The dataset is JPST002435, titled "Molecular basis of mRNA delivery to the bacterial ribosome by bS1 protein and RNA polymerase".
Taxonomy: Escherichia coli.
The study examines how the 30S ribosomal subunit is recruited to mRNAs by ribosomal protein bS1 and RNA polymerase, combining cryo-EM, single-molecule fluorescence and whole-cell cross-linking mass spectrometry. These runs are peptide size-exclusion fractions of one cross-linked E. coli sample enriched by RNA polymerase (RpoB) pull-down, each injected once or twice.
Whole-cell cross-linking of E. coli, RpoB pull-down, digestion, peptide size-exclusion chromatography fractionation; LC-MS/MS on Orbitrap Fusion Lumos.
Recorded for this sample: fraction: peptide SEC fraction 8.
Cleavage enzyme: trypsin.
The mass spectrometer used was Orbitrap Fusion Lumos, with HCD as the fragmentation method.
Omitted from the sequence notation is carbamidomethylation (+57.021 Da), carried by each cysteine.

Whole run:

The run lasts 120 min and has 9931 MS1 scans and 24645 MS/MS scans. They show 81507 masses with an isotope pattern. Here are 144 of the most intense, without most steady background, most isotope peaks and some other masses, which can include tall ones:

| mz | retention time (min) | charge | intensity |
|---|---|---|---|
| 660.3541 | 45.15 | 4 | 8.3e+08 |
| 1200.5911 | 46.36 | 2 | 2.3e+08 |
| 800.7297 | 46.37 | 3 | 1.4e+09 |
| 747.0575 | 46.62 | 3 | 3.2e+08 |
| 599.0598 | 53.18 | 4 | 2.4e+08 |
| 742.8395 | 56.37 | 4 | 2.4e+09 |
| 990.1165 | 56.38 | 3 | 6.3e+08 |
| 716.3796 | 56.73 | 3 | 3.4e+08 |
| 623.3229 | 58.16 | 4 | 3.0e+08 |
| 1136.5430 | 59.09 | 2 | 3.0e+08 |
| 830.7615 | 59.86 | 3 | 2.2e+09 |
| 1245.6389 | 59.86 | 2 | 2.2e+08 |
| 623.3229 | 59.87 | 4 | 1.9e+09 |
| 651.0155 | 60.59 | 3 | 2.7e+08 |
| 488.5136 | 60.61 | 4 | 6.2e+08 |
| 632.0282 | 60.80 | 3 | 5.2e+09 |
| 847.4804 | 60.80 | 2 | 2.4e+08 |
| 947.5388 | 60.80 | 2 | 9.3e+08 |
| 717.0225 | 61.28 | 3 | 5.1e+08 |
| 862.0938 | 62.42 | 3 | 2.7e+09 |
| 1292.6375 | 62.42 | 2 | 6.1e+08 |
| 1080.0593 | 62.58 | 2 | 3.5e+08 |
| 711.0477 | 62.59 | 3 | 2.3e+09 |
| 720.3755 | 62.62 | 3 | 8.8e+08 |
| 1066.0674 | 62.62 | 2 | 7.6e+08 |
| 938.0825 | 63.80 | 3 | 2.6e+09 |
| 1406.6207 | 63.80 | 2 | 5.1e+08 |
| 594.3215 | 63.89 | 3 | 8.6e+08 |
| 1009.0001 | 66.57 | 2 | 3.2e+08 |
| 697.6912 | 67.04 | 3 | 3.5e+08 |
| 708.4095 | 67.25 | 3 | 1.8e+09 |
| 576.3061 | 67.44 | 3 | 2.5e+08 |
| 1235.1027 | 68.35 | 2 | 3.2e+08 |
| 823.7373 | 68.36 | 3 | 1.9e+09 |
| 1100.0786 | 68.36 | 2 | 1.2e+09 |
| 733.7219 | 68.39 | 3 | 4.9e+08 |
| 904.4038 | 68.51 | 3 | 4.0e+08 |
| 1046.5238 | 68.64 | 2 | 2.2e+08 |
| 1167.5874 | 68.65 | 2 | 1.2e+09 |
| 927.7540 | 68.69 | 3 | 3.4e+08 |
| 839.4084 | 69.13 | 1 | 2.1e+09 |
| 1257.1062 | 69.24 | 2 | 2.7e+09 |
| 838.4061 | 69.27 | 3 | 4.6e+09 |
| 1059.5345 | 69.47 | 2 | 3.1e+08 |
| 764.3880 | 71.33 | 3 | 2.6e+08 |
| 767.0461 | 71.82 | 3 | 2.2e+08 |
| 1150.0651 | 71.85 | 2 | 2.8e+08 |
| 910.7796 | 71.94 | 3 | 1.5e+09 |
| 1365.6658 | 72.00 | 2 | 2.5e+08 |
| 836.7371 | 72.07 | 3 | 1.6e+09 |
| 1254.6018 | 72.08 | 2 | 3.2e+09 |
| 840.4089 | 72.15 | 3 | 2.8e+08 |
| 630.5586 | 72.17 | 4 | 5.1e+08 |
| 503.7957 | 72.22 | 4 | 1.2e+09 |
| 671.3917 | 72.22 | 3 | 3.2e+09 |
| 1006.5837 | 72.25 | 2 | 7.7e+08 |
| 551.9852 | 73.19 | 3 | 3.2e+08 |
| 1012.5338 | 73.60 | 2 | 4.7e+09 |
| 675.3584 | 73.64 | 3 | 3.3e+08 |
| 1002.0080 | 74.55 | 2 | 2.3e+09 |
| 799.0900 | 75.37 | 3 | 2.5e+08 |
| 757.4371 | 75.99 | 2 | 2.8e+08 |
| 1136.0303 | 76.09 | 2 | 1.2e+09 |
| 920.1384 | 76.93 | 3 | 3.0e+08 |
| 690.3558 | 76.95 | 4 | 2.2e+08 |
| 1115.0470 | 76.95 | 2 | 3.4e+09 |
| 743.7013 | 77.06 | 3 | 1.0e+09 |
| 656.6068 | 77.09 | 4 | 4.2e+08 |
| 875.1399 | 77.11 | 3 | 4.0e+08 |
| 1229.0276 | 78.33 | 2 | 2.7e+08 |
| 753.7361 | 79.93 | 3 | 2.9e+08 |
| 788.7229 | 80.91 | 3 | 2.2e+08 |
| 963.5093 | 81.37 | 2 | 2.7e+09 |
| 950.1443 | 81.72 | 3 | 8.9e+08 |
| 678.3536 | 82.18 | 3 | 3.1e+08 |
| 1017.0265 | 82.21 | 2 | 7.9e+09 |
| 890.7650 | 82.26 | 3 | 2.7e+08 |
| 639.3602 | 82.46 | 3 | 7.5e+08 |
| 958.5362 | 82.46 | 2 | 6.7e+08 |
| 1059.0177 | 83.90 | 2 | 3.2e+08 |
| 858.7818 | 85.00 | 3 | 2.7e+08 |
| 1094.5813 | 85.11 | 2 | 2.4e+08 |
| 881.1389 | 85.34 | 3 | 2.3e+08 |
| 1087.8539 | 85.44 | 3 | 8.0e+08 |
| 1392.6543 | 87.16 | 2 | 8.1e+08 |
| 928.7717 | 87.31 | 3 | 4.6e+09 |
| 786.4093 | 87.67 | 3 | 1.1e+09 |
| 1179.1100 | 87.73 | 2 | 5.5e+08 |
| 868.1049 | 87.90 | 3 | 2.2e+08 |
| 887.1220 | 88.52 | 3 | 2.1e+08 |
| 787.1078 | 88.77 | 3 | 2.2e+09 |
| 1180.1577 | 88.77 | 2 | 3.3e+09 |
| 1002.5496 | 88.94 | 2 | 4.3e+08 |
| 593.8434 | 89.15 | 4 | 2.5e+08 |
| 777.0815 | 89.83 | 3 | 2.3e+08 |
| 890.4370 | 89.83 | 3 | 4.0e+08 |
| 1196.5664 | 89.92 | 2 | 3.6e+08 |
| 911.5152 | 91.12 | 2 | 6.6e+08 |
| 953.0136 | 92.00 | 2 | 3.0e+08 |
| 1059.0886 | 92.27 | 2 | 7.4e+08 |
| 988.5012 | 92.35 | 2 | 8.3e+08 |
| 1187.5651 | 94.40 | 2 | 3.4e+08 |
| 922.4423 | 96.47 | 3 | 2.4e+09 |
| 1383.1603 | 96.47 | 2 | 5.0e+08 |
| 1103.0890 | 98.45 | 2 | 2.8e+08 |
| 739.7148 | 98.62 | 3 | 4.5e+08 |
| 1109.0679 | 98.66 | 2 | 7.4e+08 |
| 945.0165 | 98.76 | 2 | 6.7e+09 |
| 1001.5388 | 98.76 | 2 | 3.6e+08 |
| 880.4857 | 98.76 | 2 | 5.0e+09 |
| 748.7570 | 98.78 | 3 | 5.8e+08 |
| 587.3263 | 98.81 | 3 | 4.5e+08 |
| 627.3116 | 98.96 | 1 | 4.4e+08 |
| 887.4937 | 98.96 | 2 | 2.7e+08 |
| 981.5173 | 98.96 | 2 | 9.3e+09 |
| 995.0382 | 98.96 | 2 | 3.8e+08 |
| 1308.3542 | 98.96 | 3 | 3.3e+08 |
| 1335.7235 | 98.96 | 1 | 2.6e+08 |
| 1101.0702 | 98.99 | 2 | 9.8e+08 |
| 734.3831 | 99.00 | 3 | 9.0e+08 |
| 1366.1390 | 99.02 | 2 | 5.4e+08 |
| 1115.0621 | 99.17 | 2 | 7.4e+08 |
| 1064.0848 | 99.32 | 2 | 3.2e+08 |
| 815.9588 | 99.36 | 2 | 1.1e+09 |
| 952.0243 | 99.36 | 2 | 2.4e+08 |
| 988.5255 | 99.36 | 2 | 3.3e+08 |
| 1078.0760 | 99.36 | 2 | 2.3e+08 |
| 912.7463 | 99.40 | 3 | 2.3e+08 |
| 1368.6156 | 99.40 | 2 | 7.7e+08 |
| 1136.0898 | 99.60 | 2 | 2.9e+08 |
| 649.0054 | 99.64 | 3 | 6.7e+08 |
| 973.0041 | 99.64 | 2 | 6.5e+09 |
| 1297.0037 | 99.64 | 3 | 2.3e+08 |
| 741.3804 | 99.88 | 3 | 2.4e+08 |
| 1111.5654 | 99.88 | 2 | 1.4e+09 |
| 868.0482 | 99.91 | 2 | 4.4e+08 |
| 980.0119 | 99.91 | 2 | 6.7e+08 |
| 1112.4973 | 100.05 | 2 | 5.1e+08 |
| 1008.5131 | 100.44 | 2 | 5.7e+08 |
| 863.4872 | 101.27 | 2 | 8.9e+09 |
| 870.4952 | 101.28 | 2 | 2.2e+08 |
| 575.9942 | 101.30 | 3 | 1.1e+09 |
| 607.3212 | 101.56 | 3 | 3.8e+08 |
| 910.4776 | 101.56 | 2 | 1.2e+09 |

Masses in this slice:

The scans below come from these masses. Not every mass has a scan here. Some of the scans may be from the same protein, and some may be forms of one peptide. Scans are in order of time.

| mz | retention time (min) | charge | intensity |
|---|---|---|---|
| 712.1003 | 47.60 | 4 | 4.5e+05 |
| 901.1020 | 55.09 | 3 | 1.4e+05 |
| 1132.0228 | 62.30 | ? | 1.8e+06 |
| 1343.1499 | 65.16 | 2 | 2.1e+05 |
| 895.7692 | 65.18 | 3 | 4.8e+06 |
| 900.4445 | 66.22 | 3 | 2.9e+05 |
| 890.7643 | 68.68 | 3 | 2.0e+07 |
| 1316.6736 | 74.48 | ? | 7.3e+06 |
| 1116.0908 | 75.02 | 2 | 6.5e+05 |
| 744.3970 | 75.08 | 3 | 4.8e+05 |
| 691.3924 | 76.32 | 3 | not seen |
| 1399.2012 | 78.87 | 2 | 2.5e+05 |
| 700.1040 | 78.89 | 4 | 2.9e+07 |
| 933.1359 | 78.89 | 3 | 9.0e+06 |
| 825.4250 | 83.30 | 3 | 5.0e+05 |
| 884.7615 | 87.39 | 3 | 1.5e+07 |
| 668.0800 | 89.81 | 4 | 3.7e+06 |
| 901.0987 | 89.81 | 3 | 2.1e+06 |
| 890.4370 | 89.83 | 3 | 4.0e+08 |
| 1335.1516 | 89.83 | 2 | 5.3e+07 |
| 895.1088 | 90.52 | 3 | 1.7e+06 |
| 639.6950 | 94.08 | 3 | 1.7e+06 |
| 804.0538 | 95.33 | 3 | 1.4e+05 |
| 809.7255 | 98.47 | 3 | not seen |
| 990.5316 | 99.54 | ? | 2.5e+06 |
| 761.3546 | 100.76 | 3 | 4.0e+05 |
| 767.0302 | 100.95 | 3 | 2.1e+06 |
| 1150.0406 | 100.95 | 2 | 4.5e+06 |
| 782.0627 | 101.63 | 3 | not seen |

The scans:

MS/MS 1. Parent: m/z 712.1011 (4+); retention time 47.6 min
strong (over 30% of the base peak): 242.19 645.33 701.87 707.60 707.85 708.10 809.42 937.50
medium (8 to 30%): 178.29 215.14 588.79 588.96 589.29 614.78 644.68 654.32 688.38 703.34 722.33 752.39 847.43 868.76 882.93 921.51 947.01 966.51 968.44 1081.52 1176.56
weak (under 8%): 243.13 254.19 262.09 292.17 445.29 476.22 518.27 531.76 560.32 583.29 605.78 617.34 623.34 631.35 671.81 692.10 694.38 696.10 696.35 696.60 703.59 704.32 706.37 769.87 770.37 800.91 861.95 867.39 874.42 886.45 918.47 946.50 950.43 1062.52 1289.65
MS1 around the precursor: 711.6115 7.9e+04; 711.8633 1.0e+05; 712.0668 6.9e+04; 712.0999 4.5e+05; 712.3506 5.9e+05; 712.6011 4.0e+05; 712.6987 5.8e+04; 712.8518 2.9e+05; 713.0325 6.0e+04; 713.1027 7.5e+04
Peaks accounted for: 445.29 = y4; 560.32 = y5 +D; 631.35 = y6 +A; 847.43 = y8 +SE; 918.47 = y9 +A; 1062.52 = y11 +GS; 531.76 = y11++; 1176.56 = y12 +N; 588.79 = y12++; 1289.65 = y13 +I; 645.33 = y13++; 701.87 = y14++ +I; 752.39 = y15++ +T; 809.42 = y16++ +N; 882.93 = y17++ +M[+15.9949]; 588.96 = y17+++; 243.13 = b2 +IE; 704.32 = b5 +KDW[+31.9898]; 867.39 = b6 +Y; 968.44 = b7 +T; 1081.52 = b8 +L; 614.78 = b9++ +M[+15.9949]; 671.81 = b10++ +N; 722.33 = b11++ +T; 800.91 = y16-NH3++; 874.42 = y17-NH3++; 950.43 = b7-H2O; 605.78 = b9-H2O++; 769.87 = b12-H2O++; 770.37 = b12-NH3++; 215.14 = a2; 696.10 = p-CH4SO++++; 707.60 = p-H2O++++; 707.85 = p-NH3++++; 262.09 = internal M[+15.9949]N; 476.22 = internal TLM[+15.9949]N; 589.29 = y17+++ 13C; 696.35 = p-CH4SO++++ 13C; 696.60 = p-CH4SO++++ 13C2; 708.10 = p-NH3++++ 13C
Rank 1: IEKDW[+31.9898]YTLM[+15.9949]NTIINGSASEADAARK, fairly high, 85%

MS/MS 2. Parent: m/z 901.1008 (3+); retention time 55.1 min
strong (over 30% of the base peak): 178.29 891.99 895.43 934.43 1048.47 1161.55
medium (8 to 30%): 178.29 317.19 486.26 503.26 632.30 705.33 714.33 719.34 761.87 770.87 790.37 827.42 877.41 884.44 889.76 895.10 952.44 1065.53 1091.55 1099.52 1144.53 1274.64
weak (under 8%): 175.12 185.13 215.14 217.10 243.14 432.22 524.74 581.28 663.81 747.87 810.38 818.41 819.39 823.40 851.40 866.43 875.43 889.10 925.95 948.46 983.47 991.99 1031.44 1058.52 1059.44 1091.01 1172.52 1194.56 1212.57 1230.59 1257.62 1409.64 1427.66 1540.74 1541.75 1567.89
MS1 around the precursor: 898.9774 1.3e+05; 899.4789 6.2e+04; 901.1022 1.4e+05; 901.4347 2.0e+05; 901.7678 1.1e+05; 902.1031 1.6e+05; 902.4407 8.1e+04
Peaks accounted for: 175.12 = y1 +R; 317.19 = y3 +AA; 432.22 = y4 +D; 503.26 = y5 +A; 632.30 = y6 +E; 719.34 = y7 +S; 790.37 = y8 +A; 877.41 = y9 +S; 934.43 = y10 +G; 1048.47 = y11 +N; 524.74 = y11++; 1161.55 = y12 +I; 581.28 = y12++; 1274.64 = y13 +I; 875.43 = y17++; 925.95 = y18++ +T; 243.14 = b2 +IE; 486.26 = b4 +KD; 851.40 = b6 +W[+15.9949]Y; 952.44 = b7 +T; 1065.53 = b8 +L; 1212.57 = b9 +M[+15.9949]; 663.81 = b10++ +N; 1427.66 = b11 +T; 714.33 = b11++; 1540.74 = b12 +I; 770.87 = b12++; 827.42 = b13++ +I; 884.44 = b14++ +N; 991.99 = b17++ +GSA; 1031.44 = y11-NH3; 1144.53 = y12-NH3; 1257.62 = y13-NH3; 866.43 = y17-H2O++; 1099.52 = y20-H2O++; 1194.56 = b9-H2O; 1409.64 = b11-H2O; 705.33 = b11-H2O++; 761.87 = b12-H2O++; 818.41 = b13-H2O++; 983.47 = b17-NH3++; 1091.01 = b19-H2O++; 215.14 = a2; 823.40 = a6; 895.10 = p-H2O+++; 895.43 = p-NH3+++; 1541.75 = b12 13C
Rank 1: IEKDW[+15.9949]YTLM[+15.9949]NTIINGSASEADAAR, medium, 75%

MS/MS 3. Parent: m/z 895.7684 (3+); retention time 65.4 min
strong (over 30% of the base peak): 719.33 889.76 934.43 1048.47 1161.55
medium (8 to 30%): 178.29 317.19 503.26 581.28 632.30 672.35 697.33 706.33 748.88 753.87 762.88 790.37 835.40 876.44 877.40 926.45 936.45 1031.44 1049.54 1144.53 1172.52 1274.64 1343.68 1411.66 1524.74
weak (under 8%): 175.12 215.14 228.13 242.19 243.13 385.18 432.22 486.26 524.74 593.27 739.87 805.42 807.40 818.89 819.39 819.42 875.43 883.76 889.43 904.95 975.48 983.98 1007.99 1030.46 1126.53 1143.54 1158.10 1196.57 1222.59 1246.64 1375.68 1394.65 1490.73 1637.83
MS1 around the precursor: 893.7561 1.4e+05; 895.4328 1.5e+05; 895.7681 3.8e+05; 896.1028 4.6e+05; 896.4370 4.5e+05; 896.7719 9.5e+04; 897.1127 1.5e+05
Peaks accounted for: 175.12 = y1 +R; 317.19 = y3 +AA; 432.22 = y4 +D; 503.26 = y5 +A; 632.30 = y6 +E; 719.33 = y7 +S; 790.37 = y8 +A; 877.40 = y9 +S; 934.43 = y10 +G; 1048.47 = y11 +N; 524.74 = y11++; 1161.55 = y12 +I; 581.28 = y12++; 1274.64 = y13 +I; 1375.68 = y14 +T; 818.89 = y16++ +M[+15.9949]N; 875.43 = y17++ +L; 243.13 = b2 +IE; 486.26 = b4 +KD; 835.40 = b6 +WY; 936.45 = b7 +T; 1049.54 = b8 +L; 1196.57 = b9 +M[+15.9949]; 1411.66 = b11 +NT; 706.33 = b11++; 1524.74 = b12 +I; 762.88 = b12++; 1637.83 = b13 +I; 819.42 = b13++; 876.44 = b14++ +N; 904.95 = b15++ +G; 983.98 = b17++ +SA; 1030.46 = y11-H2O; 1031.44 = y11-NH3; 1143.54 = y12-H2O; 1144.53 = y12-NH3; 697.33 = b11-H2O++; 753.87 = b12-H2O++; 975.48 = b17-NH3++; 215.14 = a2; 807.40 = a6; 889.76 = p-H2O+++; 228.13 = internal IN; 593.27 = internal KDWY; 819.39 = y16++ 13C
Rank 1: IEKDWYTLM[+15.9949]NTIINGSASEADAAR, high, 99%

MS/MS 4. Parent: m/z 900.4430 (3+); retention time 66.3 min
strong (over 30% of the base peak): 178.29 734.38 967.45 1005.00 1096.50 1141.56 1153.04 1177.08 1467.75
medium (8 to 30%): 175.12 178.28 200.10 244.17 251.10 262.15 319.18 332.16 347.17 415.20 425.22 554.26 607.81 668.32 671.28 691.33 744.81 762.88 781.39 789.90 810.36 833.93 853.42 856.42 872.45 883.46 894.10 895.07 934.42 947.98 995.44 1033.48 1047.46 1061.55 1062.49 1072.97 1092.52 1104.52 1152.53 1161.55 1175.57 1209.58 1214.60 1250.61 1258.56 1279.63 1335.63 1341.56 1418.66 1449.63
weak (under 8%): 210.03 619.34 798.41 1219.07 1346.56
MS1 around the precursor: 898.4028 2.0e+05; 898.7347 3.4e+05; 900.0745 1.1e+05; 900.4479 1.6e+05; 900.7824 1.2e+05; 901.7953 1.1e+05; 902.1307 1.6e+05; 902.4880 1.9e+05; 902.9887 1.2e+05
Peaks accounted for: no assignments
Rank 1: no confident match

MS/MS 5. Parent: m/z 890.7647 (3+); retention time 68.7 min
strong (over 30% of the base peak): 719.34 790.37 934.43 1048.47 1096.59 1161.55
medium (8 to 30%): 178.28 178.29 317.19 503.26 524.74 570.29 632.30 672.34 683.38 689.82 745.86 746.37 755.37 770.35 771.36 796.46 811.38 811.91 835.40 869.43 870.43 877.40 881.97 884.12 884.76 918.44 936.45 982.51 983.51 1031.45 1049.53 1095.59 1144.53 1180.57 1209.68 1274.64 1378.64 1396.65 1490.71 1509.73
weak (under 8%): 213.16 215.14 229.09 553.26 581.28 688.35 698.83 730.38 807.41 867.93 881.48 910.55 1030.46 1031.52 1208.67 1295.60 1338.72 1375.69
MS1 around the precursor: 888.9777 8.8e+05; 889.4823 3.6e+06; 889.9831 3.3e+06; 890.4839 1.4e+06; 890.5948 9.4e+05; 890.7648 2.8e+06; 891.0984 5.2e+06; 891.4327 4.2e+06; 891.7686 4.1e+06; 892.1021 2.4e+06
Compared with scan 3, the neutral mass is about 15.01 Da lighter. Recurring here: that scan's y9, y10, y11, y11++, y12, y12++, y13 and y14. Shifted by that mass, divided by the ion's charge: that scan's b11 to 1396.65, b11++ to 698.83, b12 to 1509.73, b12++ to 755.37, b13++ to 811.91.
Peaks accounted for: 317.19 = y3 +AAR; 503.26 = y5 +AD; 632.30 = y6 +E; 719.34 = y7 +S; 790.37 = y8 +A; 877.40 = y9 +S; 934.43 = y10 +G; 1048.47 = y11 +N; 524.74 = y11++; 1161.55 = y12 +I; 581.28 = y12++; 1274.64 = y13 +I; 1375.69 = y14 +T; 688.35 = y14++; 1490.71 = y15 +N[+0.9840]; 745.86 = y15++; 811.38 = y16++ +M; 867.93 = y17++ +L; 918.44 = y18++ +T; 672.34 = b5; 835.40 = b6 +Y; 936.45 = b7 +T; 1049.53 = b8 +L; 1180.57 = b9 +M; 1295.60 = b10 +N[+0.9840]; 1396.65 = b11 +T; 698.83 = b11++; 1509.73 = b12 +I; 755.37 = b12++; 811.91 = b13++ +I; 1030.46 = y11-H2O; 1031.45 = y11-NH3; 1144.53 = y12-NH3; 1031.52 = b8-H2O; 1378.64 = b11-H2O; 689.82 = b11-H2O++; 746.37 = b12-H2O++; 215.14 = a2; 807.41 = a6; 884.76 = p-H2O+++
Rank 1: IEKDWYTLMN[+0.9840]TIINGSASEADAAR, high, 99%

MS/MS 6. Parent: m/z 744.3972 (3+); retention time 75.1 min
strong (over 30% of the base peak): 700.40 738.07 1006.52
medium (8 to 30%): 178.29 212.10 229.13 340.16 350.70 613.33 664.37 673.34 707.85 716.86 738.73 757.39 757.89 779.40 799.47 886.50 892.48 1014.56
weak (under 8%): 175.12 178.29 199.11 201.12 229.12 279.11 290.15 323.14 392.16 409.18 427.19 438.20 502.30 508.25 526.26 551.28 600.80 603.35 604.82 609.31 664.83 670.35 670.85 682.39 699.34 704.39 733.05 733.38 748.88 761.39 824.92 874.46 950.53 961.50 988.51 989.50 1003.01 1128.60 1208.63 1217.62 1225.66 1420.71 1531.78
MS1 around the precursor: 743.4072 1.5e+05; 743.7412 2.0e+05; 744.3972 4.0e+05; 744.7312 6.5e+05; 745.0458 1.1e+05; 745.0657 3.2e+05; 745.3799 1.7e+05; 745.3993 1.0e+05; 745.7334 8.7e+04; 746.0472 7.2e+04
Peaks accounted for: 175.12 = y1 +R; 290.15 = y2 +D; 502.30 = y4 +LV; 603.35 = y5 +T; 700.40 = y6 +P; 350.70 = y6++; 799.47 = y7 +V; 886.50 = y8 +S; 1014.56 = y9 +Q; 1128.60 = y10 +N; 1225.66 = y11 +P; 613.33 = y11++; 670.35 = y12++ +N; 438.20 = b4; 551.28 = b5 +L; 664.37 = b6 +I; 779.40 = b7 +D; 892.48 = b8 +L; 1006.52 = b9 +N; 1217.62 = b11 +PN; 1531.78 = b14 +QSV; 682.39 = y6-H2O; 1208.63 = y11-NH3; 604.82 = y11-NH3++; 761.39 = b7-H2O; 874.46 = b8-H2O; 988.51 = b9-H2O; 989.50 = b9-NH3; 738.73 = p-NH3+++; 199.11 = internal PT; 201.12 = internal DL-CO; 212.10 = internal NP; 229.12 = internal DL; 340.16 = internal PNQ; 427.19 = internal PNQS; 526.26 = internal PNQSV; 670.85 = y12++ 13C
Rank 1: PPQDLIDLNPNQSVPTLVDR, high, 99%

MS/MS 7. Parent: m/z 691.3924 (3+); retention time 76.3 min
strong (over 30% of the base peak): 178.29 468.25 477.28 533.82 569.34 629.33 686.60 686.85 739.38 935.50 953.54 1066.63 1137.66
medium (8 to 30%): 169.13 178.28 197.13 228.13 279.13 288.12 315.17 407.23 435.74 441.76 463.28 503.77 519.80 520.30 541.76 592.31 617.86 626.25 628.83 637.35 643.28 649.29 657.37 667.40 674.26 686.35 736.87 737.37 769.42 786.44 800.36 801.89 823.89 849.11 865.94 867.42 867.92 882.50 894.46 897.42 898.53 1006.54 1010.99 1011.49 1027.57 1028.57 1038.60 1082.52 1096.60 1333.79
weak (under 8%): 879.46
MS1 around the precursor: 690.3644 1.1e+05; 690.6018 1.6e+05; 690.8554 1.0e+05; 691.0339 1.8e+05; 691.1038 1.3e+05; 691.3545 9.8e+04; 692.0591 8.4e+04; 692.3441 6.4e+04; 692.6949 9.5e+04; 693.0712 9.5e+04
Peaks accounted for: 279.13 = y2 +PY; 407.23 = y3 +K; 592.31 = y5 +GQ; 739.38 = y6 +F; 935.50 = y8 +PV; 468.25 = y8++; 1006.54 = y9 +A; 503.77 = y9++; 769.42 = b6; 882.50 = b7 +L; 441.76 = b7++; 953.54 = b8 +A; 477.28 = b8++; 1066.63 = b9 +I; 533.82 = b9++; 1137.66 = b10 +A; 569.34 = b10++; 617.86 = b11++ +P; 1333.79 = b12 +V; 667.40 = b12++; 169.13 = internal PV-CO; 197.13 = internal PV; 657.37 = internal PVFGQK
Rank 1: QLREELLAIAPVFGQKPY, high, 99%

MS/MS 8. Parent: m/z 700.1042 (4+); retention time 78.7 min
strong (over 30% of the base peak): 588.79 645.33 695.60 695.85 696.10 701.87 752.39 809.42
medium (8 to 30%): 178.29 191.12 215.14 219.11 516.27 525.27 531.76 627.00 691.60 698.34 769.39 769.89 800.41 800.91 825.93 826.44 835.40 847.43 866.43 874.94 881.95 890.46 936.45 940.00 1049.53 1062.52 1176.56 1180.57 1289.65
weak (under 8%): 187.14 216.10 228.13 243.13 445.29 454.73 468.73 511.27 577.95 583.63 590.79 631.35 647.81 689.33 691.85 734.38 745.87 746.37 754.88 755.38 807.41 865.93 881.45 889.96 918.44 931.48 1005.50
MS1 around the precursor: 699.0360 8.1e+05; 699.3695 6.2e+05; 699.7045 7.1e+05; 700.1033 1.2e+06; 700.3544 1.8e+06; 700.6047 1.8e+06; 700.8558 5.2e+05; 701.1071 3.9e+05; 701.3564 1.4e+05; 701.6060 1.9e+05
Relative to scan 1, this peptide measures about 47.99 Da lighter. Shared peaks include that scan's y11++, y12, y12++, y13, y13++, y14++, y15++ and y16++. Shifted by that mass, divided by the ion's charge: scan 1's b9++ to 590.79, b10++ to 647.81, b11++ to 698.34.
Peaks accounted for: 445.29 = y4; 631.35 = y6 +AD; 847.43 = y8 +SE; 1005.50 = y10 +SA; 1062.52 = y11 +G; 531.76 = y11++; 1176.56 = y12 +N; 588.79 = y12++; 1289.65 = y13 +I; 645.33 = y13++; 701.87 = y14++ +I; 752.39 = y15++ +T; 809.42 = y16++ +N; 874.94 = y17++ +M; 583.63 = y17+++; 931.48 = y18++ +L; 243.13 = b2 +IE; 835.40 = b6; 936.45 = b7 +T; 468.73 = b7++; 1049.53 = b8 +L; 525.27 = b8++; 1180.57 = b9 +M; 590.79 = b9++; 647.81 = b10++ +N; 698.34 = b11++ +T; 754.88 = b12++ +I; 800.41 = y16-H2O++; 800.91 = y16-NH3++; 865.93 = y17-H2O++; 866.43 = y17-NH3++; 918.44 = b7-H2O; 516.27 = b8-H2O++; 689.33 = b11-H2O++; 745.87 = b12-H2O++; 215.14 = a2; 807.41 = a6; 695.60 = p-H2O++++; 695.85 = p-NH3++++; 216.10 = internal NT; 228.13 = internal IN; 696.10 = p-NH3++++ 13C; 746.37 = b12-H2O++ 13C; 755.38 = b12++ 13C
Rank 1: IEKDWYTLMNTIINGSASEADAARK, high, 99%

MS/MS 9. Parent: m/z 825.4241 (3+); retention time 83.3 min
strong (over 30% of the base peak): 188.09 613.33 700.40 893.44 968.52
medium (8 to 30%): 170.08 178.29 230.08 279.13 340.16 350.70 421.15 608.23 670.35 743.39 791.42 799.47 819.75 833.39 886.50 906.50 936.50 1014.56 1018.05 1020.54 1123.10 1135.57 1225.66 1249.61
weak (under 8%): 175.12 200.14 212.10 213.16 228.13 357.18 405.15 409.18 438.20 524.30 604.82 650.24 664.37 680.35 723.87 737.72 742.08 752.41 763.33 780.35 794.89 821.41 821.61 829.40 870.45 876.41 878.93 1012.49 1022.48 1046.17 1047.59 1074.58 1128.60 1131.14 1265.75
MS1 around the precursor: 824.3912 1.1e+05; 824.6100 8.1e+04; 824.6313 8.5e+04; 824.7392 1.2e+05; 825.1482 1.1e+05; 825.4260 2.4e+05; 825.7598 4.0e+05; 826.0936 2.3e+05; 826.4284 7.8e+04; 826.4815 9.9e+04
Peaks accounted for: no assignments
Rank 1: no peptide assigned

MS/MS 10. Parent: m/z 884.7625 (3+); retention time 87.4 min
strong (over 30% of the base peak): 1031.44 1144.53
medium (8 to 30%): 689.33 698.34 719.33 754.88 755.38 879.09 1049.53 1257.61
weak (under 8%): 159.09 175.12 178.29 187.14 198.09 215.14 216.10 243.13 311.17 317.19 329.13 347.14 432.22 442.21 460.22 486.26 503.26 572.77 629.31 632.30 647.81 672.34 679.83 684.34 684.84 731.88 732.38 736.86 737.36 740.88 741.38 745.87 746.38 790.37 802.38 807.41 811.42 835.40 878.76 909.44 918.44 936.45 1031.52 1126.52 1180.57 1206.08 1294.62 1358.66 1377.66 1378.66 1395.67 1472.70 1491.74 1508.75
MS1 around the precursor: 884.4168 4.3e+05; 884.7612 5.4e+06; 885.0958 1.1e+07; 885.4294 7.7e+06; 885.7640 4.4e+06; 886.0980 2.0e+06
Against scan 5, this peptide measures about 18.01 Da lighter. Recurring here: that scan's b7, b8, b9, y3, y5, y6, y7 and y8. Moved by the same mass, divided by the ion's charge: that scan's y15 to 1472.70, y16++ to 802.38, y18++ to 909.44.
Peaks accounted for: 175.12 = y1 +R; 317.19 = y3 +AA; 432.22 = y4 +D; 503.26 = y5 +A; 632.30 = y6 +E; 719.33 = y7 +S; 790.37 = y8 +A; 1031.44 = y11 +N[-17.0265]GS; 1144.53 = y12 +I; 572.77 = y12++; 1257.61 = y13 +I; 629.31 = y13++; 1358.66 = y14 +T; 679.83 = y14++; 1472.70 = y15 +N; 802.38 = y16++ +M; 909.44 = y18++ +TL; 243.13 = b2 +IE; 486.26 = b4 +KD; 672.34 = b5 +W; 835.40 = b6 +Y; 936.45 = b7 +T; 1049.53 = b8 +L; 1180.57 = b9 +M; 1294.62 = b10 +N; 647.81 = b10++; 1395.67 = b11 +T; 698.34 = b11++; 1508.75 = b12 +I; 754.88 = b12++; 811.42 = b13++ +I; 1126.52 = y12-H2O; 918.44 = b7-H2O; 1031.52 = b8-H2O; 1377.66 = b11-H2O; 689.33 = b11-H2O++; 745.87 = b12-H2O++; 215.14 = a2; 807.41 = a6; 878.76 = p-H2O+++; 879.09 = p-NH3+++; 198.09 = internal NT-H2O; 216.10 = internal NT; 329.13 = internal MNT-H2O; 347.14 = internal MNT; 460.22 = internal TLMN; 159.09 = imm(W); 746.38 = b12-H2O++ 13C; 755.38 = b12++ 13C; 1378.66 = b11-H2O 13C
Rank 1: IEKDWYTLMNTIIN[-17.0265]GSASEADAAR, medium, 70%

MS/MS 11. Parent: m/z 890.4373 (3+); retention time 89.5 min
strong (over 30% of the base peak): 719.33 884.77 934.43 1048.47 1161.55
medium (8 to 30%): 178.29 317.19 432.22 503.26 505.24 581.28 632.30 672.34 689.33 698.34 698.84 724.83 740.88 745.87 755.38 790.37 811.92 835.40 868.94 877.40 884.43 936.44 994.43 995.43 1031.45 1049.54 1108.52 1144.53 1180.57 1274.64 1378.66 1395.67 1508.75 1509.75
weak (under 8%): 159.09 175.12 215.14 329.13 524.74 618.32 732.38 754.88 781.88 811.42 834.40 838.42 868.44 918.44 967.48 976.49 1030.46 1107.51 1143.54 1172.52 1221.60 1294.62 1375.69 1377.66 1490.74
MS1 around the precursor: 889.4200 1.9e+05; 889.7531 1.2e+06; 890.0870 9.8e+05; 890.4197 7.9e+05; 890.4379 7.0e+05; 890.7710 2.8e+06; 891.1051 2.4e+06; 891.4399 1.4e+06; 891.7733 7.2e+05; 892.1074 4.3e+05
Against scan 5, this peptide measures about 0.98 Da lighter. Recurring here: that scan's y9, y10, y11, y11++, y12, y12++, y13 and y14. Moved by the same mass, divided by the ion's charge: scan 5's b10 to 1294.62, b11 to 1395.67, b11++ to 698.34, b12 to 1508.75, b12++ to 754.88.
Peaks accounted for: 175.12 = y1 +R; 317.19 = y3 +AA; 432.22 = y4 +D; 503.26 = y5 +A; 632.30 = y6 +E; 719.33 = y7 +S; 790.37 = y8 +A; 877.40 = y9 +S; 934.43 = y10 +G; 1048.47 = y11 +N; 524.74 = y11++; 1161.55 = y12 +I; 581.28 = y12++; 1274.64 = y13 +I; 1375.69 = y14 +T; 672.34 = b5; 835.40 = b6 +Y; 936.44 = b7 +T; 1049.54 = b8 +L; 1180.57 = b9 +M; 1294.62 = b10 +N; 1395.67 = b11 +T; 698.34 = b11++; 1508.75 = b12 +I; 754.88 = b12++; 811.42 = b13++ +I; 868.44 = b14++ +N; 1030.46 = y11-H2O; 1031.45 = y11-NH3; 1143.54 = y12-H2O; 1144.53 = y12-NH3; 918.44 = b7-H2O; 1377.66 = b11-H2O; 689.33 = b11-H2O++; 1490.74 = b12-H2O; 745.87 = b12-H2O++; 967.48 = b17-NH3++; 215.14 = a2; 884.43 = p-H2O+++; 884.77 = p-NH3+++; 159.09 = imm(W); 698.84 = b11++ 13C; 755.38 = b12++ 13C; 868.94 = b14++ 13C; 1509.75 = b12 13C
Rank 1: IEKDWYTLMNTIINGSASEADAAR, high, 99%
Apparently also in the isolation window: AAAWFAEEDTGAQVLLCSEIGSEGR [z=3] - 505.24 = y5; 618.32 = y6; 834.40 = y8; 994.43 = y9; 1107.51 = y10

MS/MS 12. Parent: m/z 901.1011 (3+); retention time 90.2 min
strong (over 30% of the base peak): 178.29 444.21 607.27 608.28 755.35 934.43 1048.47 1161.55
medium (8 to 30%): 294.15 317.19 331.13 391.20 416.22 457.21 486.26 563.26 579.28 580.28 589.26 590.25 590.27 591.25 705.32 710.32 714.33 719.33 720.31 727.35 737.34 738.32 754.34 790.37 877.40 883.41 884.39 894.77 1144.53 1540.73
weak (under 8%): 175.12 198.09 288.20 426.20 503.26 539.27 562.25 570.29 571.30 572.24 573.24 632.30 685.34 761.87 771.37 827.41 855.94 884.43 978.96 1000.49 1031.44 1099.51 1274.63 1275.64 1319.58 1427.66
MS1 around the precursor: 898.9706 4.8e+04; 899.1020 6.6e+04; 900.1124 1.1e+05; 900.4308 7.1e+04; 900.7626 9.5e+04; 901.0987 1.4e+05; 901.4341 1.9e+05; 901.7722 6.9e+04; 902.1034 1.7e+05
Relative to scan 11, the neutral mass is about 31.99 Da heavier. Shared peaks include that scan's y6, y7, y8, y9, y10, y11, y12 and y13. Moved by the same mass, divided by the ion's charge: scan 11's b11 to 1427.66, b11++ to 714.33, b12 to 1540.73, b13++ to 827.41, b14++ to 884.43.
Peaks accounted for: 175.12 = y1 +R; 317.19 = y3 +AA; 503.26 = y5 +AD; 632.30 = y6 +E; 719.33 = y7 +S; 790.37 = y8 +A; 877.40 = y9 +S; 934.43 = y10 +G; 1048.47 = y11 +N; 1161.55 = y12 +I; 1274.63 = y13 +I; 486.26 = b4; 1427.66 = b11; 714.33 = b11++; 1540.73 = b12 +I; 827.41 = b13++ +I; 884.43 = b14++ +N; 1031.44 = y11-NH3; 1144.53 = y12-NH3; 1099.51 = y20-H2O++; 705.32 = b11-H2O++; 761.87 = b12-H2O++; 1275.64 = y13 13C
Rank 1: IEKDW[+31.9898]YTLMNTIINGSASEADAAR, low, 60% / IEKDWYTLM[+31.9898]NTIINGSASEADAAR, very low, 25%
Too few site-determining ions to place the modification firmly.

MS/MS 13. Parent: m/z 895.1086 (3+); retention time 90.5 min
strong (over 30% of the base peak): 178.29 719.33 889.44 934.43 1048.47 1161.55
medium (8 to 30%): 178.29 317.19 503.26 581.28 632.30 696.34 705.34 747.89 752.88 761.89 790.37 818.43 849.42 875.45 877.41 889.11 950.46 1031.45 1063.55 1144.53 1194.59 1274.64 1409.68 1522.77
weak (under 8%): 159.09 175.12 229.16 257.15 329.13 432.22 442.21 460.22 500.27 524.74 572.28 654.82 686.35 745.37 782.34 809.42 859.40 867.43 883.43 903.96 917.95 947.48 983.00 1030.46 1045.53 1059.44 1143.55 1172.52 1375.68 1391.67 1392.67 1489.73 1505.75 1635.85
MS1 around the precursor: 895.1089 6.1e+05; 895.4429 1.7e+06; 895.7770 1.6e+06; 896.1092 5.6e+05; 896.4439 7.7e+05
Against scan 11, this peptide measures about 14.01 Da heavier. The peaks in common include scan 11's y9, y10, y11, y11++, y12, y12++, y13 and y14. Moved by the same mass: that scan's b5 to 686.35, b6 to 849.42, b7 to 950.46, b8 to 1063.55, b9 to 1194.59.
Peaks accounted for: 175.12 = y1 +R; 317.19 = y3 +AA; 432.22 = y4 +D; 503.26 = y5 +A; 632.30 = y6 +E; 719.33 = y7 +S; 790.37 = y8 +A; 877.41 = y9 +S; 934.43 = y10 +G; 1048.47 = y11 +N; 524.74 = y11++; 1161.55 = y12 +I; 581.28 = y12++; 1274.64 = y13 +I; 1375.68 = y14 +T; 1489.73 = y15 +N; 745.37 = y15++; 867.43 = y17++ +LM; 917.95 = y18++ +T; 257.15 = b2 +IE[+14.0157]; 500.27 = b4 +KD; 686.35 = b5 +W; 849.42 = b6 +Y; 950.46 = b7 +T; 1063.55 = b8 +L; 1194.59 = b9 +M; 654.82 = b10++ +N; 1409.68 = b11 +T; 705.34 = b11++; 1522.77 = b12 +I; 761.89 = b12++; 1635.85 = b13 +I; 818.43 = b13++; 875.45 = b14++ +N; 903.96 = b15++ +G; 947.48 = b16++ +S; 983.00 = b17++ +A; 1030.46 = y11-H2O; 1031.45 = y11-NH3; 1143.55 = y12-H2O; 1144.53 = y12-NH3; 572.28 = y12-H2O++; 1045.53 = b8-H2O; 1391.67 = b11-H2O; 696.34 = b11-H2O++; 1505.75 = b12-NH3; 752.88 = b12-H2O++; 809.42 = b13-H2O++; 229.16 = a2; 889.11 = p-H2O+++; 889.44 = p-NH3+++; 460.22 = internal TLMN; 159.09 = imm(W); 1392.67 = b11-H2O 13C
Rank 1: IE[+14.0157]KDWYTLMNTIINGSASEADAAR, fairly high, 85%

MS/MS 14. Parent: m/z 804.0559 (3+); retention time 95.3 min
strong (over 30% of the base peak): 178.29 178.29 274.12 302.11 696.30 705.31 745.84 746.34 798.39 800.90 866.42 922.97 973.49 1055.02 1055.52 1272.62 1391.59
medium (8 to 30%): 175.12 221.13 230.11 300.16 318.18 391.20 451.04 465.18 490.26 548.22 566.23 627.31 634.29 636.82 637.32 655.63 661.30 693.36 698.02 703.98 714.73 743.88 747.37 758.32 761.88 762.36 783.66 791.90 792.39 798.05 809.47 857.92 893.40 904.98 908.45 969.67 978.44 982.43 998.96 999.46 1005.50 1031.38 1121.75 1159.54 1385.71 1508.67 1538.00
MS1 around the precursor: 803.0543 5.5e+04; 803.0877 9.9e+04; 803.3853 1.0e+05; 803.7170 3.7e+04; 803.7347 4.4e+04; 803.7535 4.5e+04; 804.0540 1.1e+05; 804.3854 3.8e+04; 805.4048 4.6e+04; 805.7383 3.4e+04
Peaks accounted for: 1005.50 = y10; 1159.54 = y12 +N[-17.0265]G; 1272.62 = y13 +I; 636.82 = y13++; 1385.71 = y14 +I; 693.36 = y14++; 743.88 = y15++ +T; 800.90 = y16++ +N; 866.42 = y17++ +M; 922.97 = y18++ +L; 973.49 = y19++ +T; 1055.02 = y20++ +Y; 302.11 = b2 +DW; 465.18 = b3 +Y; 566.23 = b4 +T; 791.90 = y16-H2O++; 792.39 = y16-NH3++; 857.92 = y17-NH3++; 548.22 = b4-H2O; 661.30 = b5-H2O; 274.12 = a2; 798.05 = p-H2O+++; 798.39 = p-NH3+++; 637.32 = y13++ 13C; 1055.52 = y20++ 13C
Rank 1: DWYTLMNTIIN[-17.0265]GSASEADAARK, low, 40%

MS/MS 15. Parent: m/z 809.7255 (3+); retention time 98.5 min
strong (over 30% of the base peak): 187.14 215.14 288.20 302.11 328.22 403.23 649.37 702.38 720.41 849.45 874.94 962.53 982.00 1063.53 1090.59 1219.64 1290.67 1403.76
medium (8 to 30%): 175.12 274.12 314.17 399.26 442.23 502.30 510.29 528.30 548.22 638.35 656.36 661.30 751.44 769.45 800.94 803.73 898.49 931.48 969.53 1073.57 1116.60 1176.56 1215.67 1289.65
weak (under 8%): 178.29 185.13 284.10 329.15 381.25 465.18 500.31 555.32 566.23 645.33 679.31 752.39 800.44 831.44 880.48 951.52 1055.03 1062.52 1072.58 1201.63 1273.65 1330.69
Compared with scan 8, the neutral mass is about 370.23 Da lighter. Recurring here: scan 8's y11, y12, y13, y13++, y15++, y17++ and y18++. Moved by the same mass: that scan's b6 to 465.18 (b3 here), b7 to 566.23 (b4 here), b8 to 679.31 (b5 here).
Peaks accounted for: 1062.52 = y11; 1176.56 = y12 +N; 1289.65 = y13 +I; 645.33 = y13++; 752.39 = y15++ +TI; 874.94 = y17++ +MN; 931.48 = y18++ +L; 982.00 = y19++ +T; 1063.53 = y20++ +Y; 302.11 = b2 +DW; 465.18 = b3 +Y; 566.23 = b4 +T; 679.31 = b5 +L; 1055.03 = y20-NH3++; 284.10 = b2-H2O; 548.22 = b4-H2O; 661.30 = b5-H2O; 274.12 = a2; 803.73 = p-H2O+++; 328.22 = internal TII; 329.15 = internal ADAA
Rank 1: DWYTLMNTIINGSASEADAARK, fairly high, 90%

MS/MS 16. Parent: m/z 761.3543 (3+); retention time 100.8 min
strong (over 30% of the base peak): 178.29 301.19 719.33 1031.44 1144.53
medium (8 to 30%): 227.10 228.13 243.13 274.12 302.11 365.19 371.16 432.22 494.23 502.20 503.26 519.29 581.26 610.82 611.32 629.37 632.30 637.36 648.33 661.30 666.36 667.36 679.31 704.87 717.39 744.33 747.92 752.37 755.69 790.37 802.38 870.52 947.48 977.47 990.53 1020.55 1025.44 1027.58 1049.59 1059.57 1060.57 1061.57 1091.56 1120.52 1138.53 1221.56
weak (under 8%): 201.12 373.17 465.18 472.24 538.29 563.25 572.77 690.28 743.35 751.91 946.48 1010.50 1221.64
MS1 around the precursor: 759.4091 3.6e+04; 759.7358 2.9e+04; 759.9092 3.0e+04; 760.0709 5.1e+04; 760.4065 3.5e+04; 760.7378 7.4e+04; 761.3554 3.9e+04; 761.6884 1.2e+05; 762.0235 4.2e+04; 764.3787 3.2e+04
Relative to scan 15, this peptide measures about 145.11 Da lighter. Shared peaks include that scan's b2, b3 and b5. Shifted by that mass, divided by the ion's charge: scan 15's y12 to 1031.44 (y11 here), y13 to 1144.53 (y12 here), y13++ to 572.77 (y12++ here), y17++ to 802.38 (y16++ here).
Peaks accounted for: 432.22 = y4; 503.26 = y5 +A; 632.30 = y6 +E; 719.33 = y7 +S; 790.37 = y8 +A; 1031.44 = y11 +N[-17.0265]GS; 1144.53 = y12 +I; 572.77 = y12++; 802.38 = y16++; 302.11 = b2 +DW; 465.18 = b3 +Y; 679.31 = b5 +TL; 1025.44 = b8 +MNT; 1138.53 = b9 +I; 661.30 = b5-H2O; 1120.52 = b9-H2O; 274.12 = a2
Rank 1: DWYTLMNTIIN[-17.0265]GSASEADAAR, medium, 70%

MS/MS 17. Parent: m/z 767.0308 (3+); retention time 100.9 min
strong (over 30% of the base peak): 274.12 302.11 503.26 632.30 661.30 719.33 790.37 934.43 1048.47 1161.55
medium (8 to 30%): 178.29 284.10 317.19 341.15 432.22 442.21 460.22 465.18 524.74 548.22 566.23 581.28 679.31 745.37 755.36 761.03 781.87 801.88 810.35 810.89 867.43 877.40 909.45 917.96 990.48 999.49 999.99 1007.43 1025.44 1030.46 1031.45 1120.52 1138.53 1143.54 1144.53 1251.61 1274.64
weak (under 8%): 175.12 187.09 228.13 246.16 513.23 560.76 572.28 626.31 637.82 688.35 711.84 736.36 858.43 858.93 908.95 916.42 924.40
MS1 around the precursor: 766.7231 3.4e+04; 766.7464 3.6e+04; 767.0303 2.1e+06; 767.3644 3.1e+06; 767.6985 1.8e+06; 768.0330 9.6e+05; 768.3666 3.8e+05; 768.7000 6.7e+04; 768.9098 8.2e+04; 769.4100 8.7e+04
Against scan 15, the neutral mass is about 128.08 Da lighter. Shared peaks include that scan's b2, b3, b4 and b5. Shifted by that mass, divided by the ion's charge: scan 15's y11 to 934.43 (y10 here), y12 to 1048.47 (y11 here), y13 to 1161.55 (y12 here), y13++ to 581.28 (y12++ here), y15++ to 688.35 (y14++ here).
Peaks accounted for: 175.12 = y1 +R; 246.16 = y2 +A; 317.19 = y3 +A; 432.22 = y4 +D; 503.26 = y5 +A; 632.30 = y6 +E; 719.33 = y7 +S; 790.37 = y8 +A; 877.40 = y9 +S; 934.43 = y10 +G; 1048.47 = y11 +N; 524.74 = y11++; 1161.55 = y12 +I; 581.28 = y12++; 1274.64 = y13 +I; 637.82 = y13++; 688.35 = y14++ +T; 745.37 = y15++ +N; 810.89 = y16++ +M; 867.43 = y17++ +L; 917.96 = y18++ +T; 999.49 = y19++ +Y; 302.11 = b2 +DW; 465.18 = b3 +Y; 566.23 = b4 +T; 679.31 = b5 +L; 810.35 = b6 +M; 924.40 = b7 +N; 1025.44 = b8 +T; 1138.53 = b9 +I; 1251.61 = b10 +I; 916.42 = y10-H2O; 1030.46 = y11-H2O; 1031.45 = y11-NH3; 1143.54 = y12-H2O; 1144.53 = y12-NH3; 572.28 = y12-H2O++; 736.36 = y15-H2O++; 801.88 = y16-H2O++; 858.43 = y17-H2O++; 858.93 = y17-NH3++; 908.95 = y18-H2O++; 909.45 = y18-NH3++; 990.48 = y19-H2O++; 284.10 = b2-H2O; 548.22 = b4-H2O; 661.30 = b5-H2O; 1007.43 = b8-H2O; 1120.52 = b9-H2O; 274.12 = a2; 761.03 = p-H2O+++; 228.13 = internal IN; 460.22 = internal TLMN; 999.99 = y19++ 13C
Rank 1: DWYTLMNTIINGSASEADAAR, high, 99%

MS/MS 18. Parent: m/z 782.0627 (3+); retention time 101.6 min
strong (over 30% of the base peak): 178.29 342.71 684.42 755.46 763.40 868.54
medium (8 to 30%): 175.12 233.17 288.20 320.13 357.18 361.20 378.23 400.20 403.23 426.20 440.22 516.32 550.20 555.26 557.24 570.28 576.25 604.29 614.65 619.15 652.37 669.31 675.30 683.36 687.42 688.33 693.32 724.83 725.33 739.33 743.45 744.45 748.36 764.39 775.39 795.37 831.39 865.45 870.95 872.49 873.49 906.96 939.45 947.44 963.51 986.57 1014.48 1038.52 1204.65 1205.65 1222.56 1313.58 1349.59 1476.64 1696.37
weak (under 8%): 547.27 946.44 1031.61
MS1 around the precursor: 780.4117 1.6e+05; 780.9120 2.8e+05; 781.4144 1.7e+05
Peaks accounted for: 175.12 = y1 +R; 361.20 = y2 +W; 684.42 = y5 +PLL; 342.71 = y5++; 755.46 = y6 +A; 378.23 = y6++; 868.54 = y7 +L; 1031.61 = y8 +Y; 739.33 = b6; 939.45 = b8 +SL; 1038.52 = b9 +V; 1313.58 = b11 +DC; 1476.64 = b12 +Y; 233.17 = a2
Rank 1: FLSDEFSLVDCYLAPLLWR, high, 99%

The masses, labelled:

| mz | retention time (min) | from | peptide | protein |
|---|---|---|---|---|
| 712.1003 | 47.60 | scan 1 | IEKDW[+31.9898]YTLM[+15.9949]NTIINGSASEADAARK | sspA |
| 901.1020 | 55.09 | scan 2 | IEKDW[+15.9949]YTLM[+15.9949]NTIINGSASEADAAR (uncertain) | sspA, if the peptide is right |
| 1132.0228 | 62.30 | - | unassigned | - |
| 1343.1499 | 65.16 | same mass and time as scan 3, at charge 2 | IEKDWYTLM[+15.9949]NTIINGSASEADAAR | sspA |
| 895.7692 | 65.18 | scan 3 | IEKDWYTLM[+15.9949]NTIINGSASEADAAR | sspA |
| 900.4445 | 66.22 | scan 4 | unassigned | - |
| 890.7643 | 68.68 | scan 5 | IEKDWYTLMN[+0.9840]TIINGSASEADAAR | sspA |
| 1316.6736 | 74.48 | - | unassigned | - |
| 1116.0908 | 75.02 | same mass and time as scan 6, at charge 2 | PPQDLIDLNPNQSVPTLVDR | sspA |
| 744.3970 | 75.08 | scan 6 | PPQDLIDLNPNQSVPTLVDR | sspA |
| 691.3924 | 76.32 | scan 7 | QLREELLAIAPVFGQKPY | sspA |
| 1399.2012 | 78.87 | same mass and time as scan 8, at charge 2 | IEKDWYTLMNTIINGSASEADAARK | sspA |
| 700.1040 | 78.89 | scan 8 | IEKDWYTLMNTIINGSASEADAARK | sspA |
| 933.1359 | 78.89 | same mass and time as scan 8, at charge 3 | IEKDWYTLMNTIINGSASEADAARK | sspA |
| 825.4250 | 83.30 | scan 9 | unassigned | - |
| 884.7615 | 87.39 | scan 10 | IEKDWYTLMNTIIN[-17.0265]GSASEADAAR (uncertain) | sspA, if the peptide is right |
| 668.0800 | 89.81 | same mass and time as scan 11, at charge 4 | IEKDWYTLMNTIINGSASEADAAR | sspA |
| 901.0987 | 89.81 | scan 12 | IEKDW[+31.9898]YTLMNTIINGSASEADAAR (site uncertain) | sspA |
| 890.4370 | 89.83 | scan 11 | IEKDWYTLMNTIINGSASEADAAR | sspA |
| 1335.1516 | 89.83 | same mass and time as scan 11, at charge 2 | IEKDWYTLMNTIINGSASEADAAR | sspA |
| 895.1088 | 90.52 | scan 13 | IE[+14.0157]KDWYTLMNTIINGSASEADAAR | sspA |
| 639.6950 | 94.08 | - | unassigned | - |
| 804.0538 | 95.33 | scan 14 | DWYTLMNTIIN[-17.0265]GSASEADAARK (only a guess) | sspA, if the peptide is right |
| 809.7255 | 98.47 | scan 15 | DWYTLMNTIINGSASEADAARK | sspA |
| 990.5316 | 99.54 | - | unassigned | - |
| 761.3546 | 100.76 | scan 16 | DWYTLMNTIIN[-17.0265]GSASEADAAR (uncertain) | sspA, if the peptide is right |
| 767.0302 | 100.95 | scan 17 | DWYTLMNTIINGSASEADAAR | sspA |
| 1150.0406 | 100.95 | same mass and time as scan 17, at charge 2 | DWYTLMNTIINGSASEADAAR | sspA |
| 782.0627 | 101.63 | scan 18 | FLSDEFSLVDCYLAPLLWR | sspA |

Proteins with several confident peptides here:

- Scans 1, 3, 5, 6, 7, 8, 11, 12, 13, 15, 17 and 18: 7 peptides of Stringent starvation protein A (sspA, P0ACA5). These scans cover residues 46-65 and 106-167 of its 212 residues. Scans 2, 10, 14 and 16 may belong here too.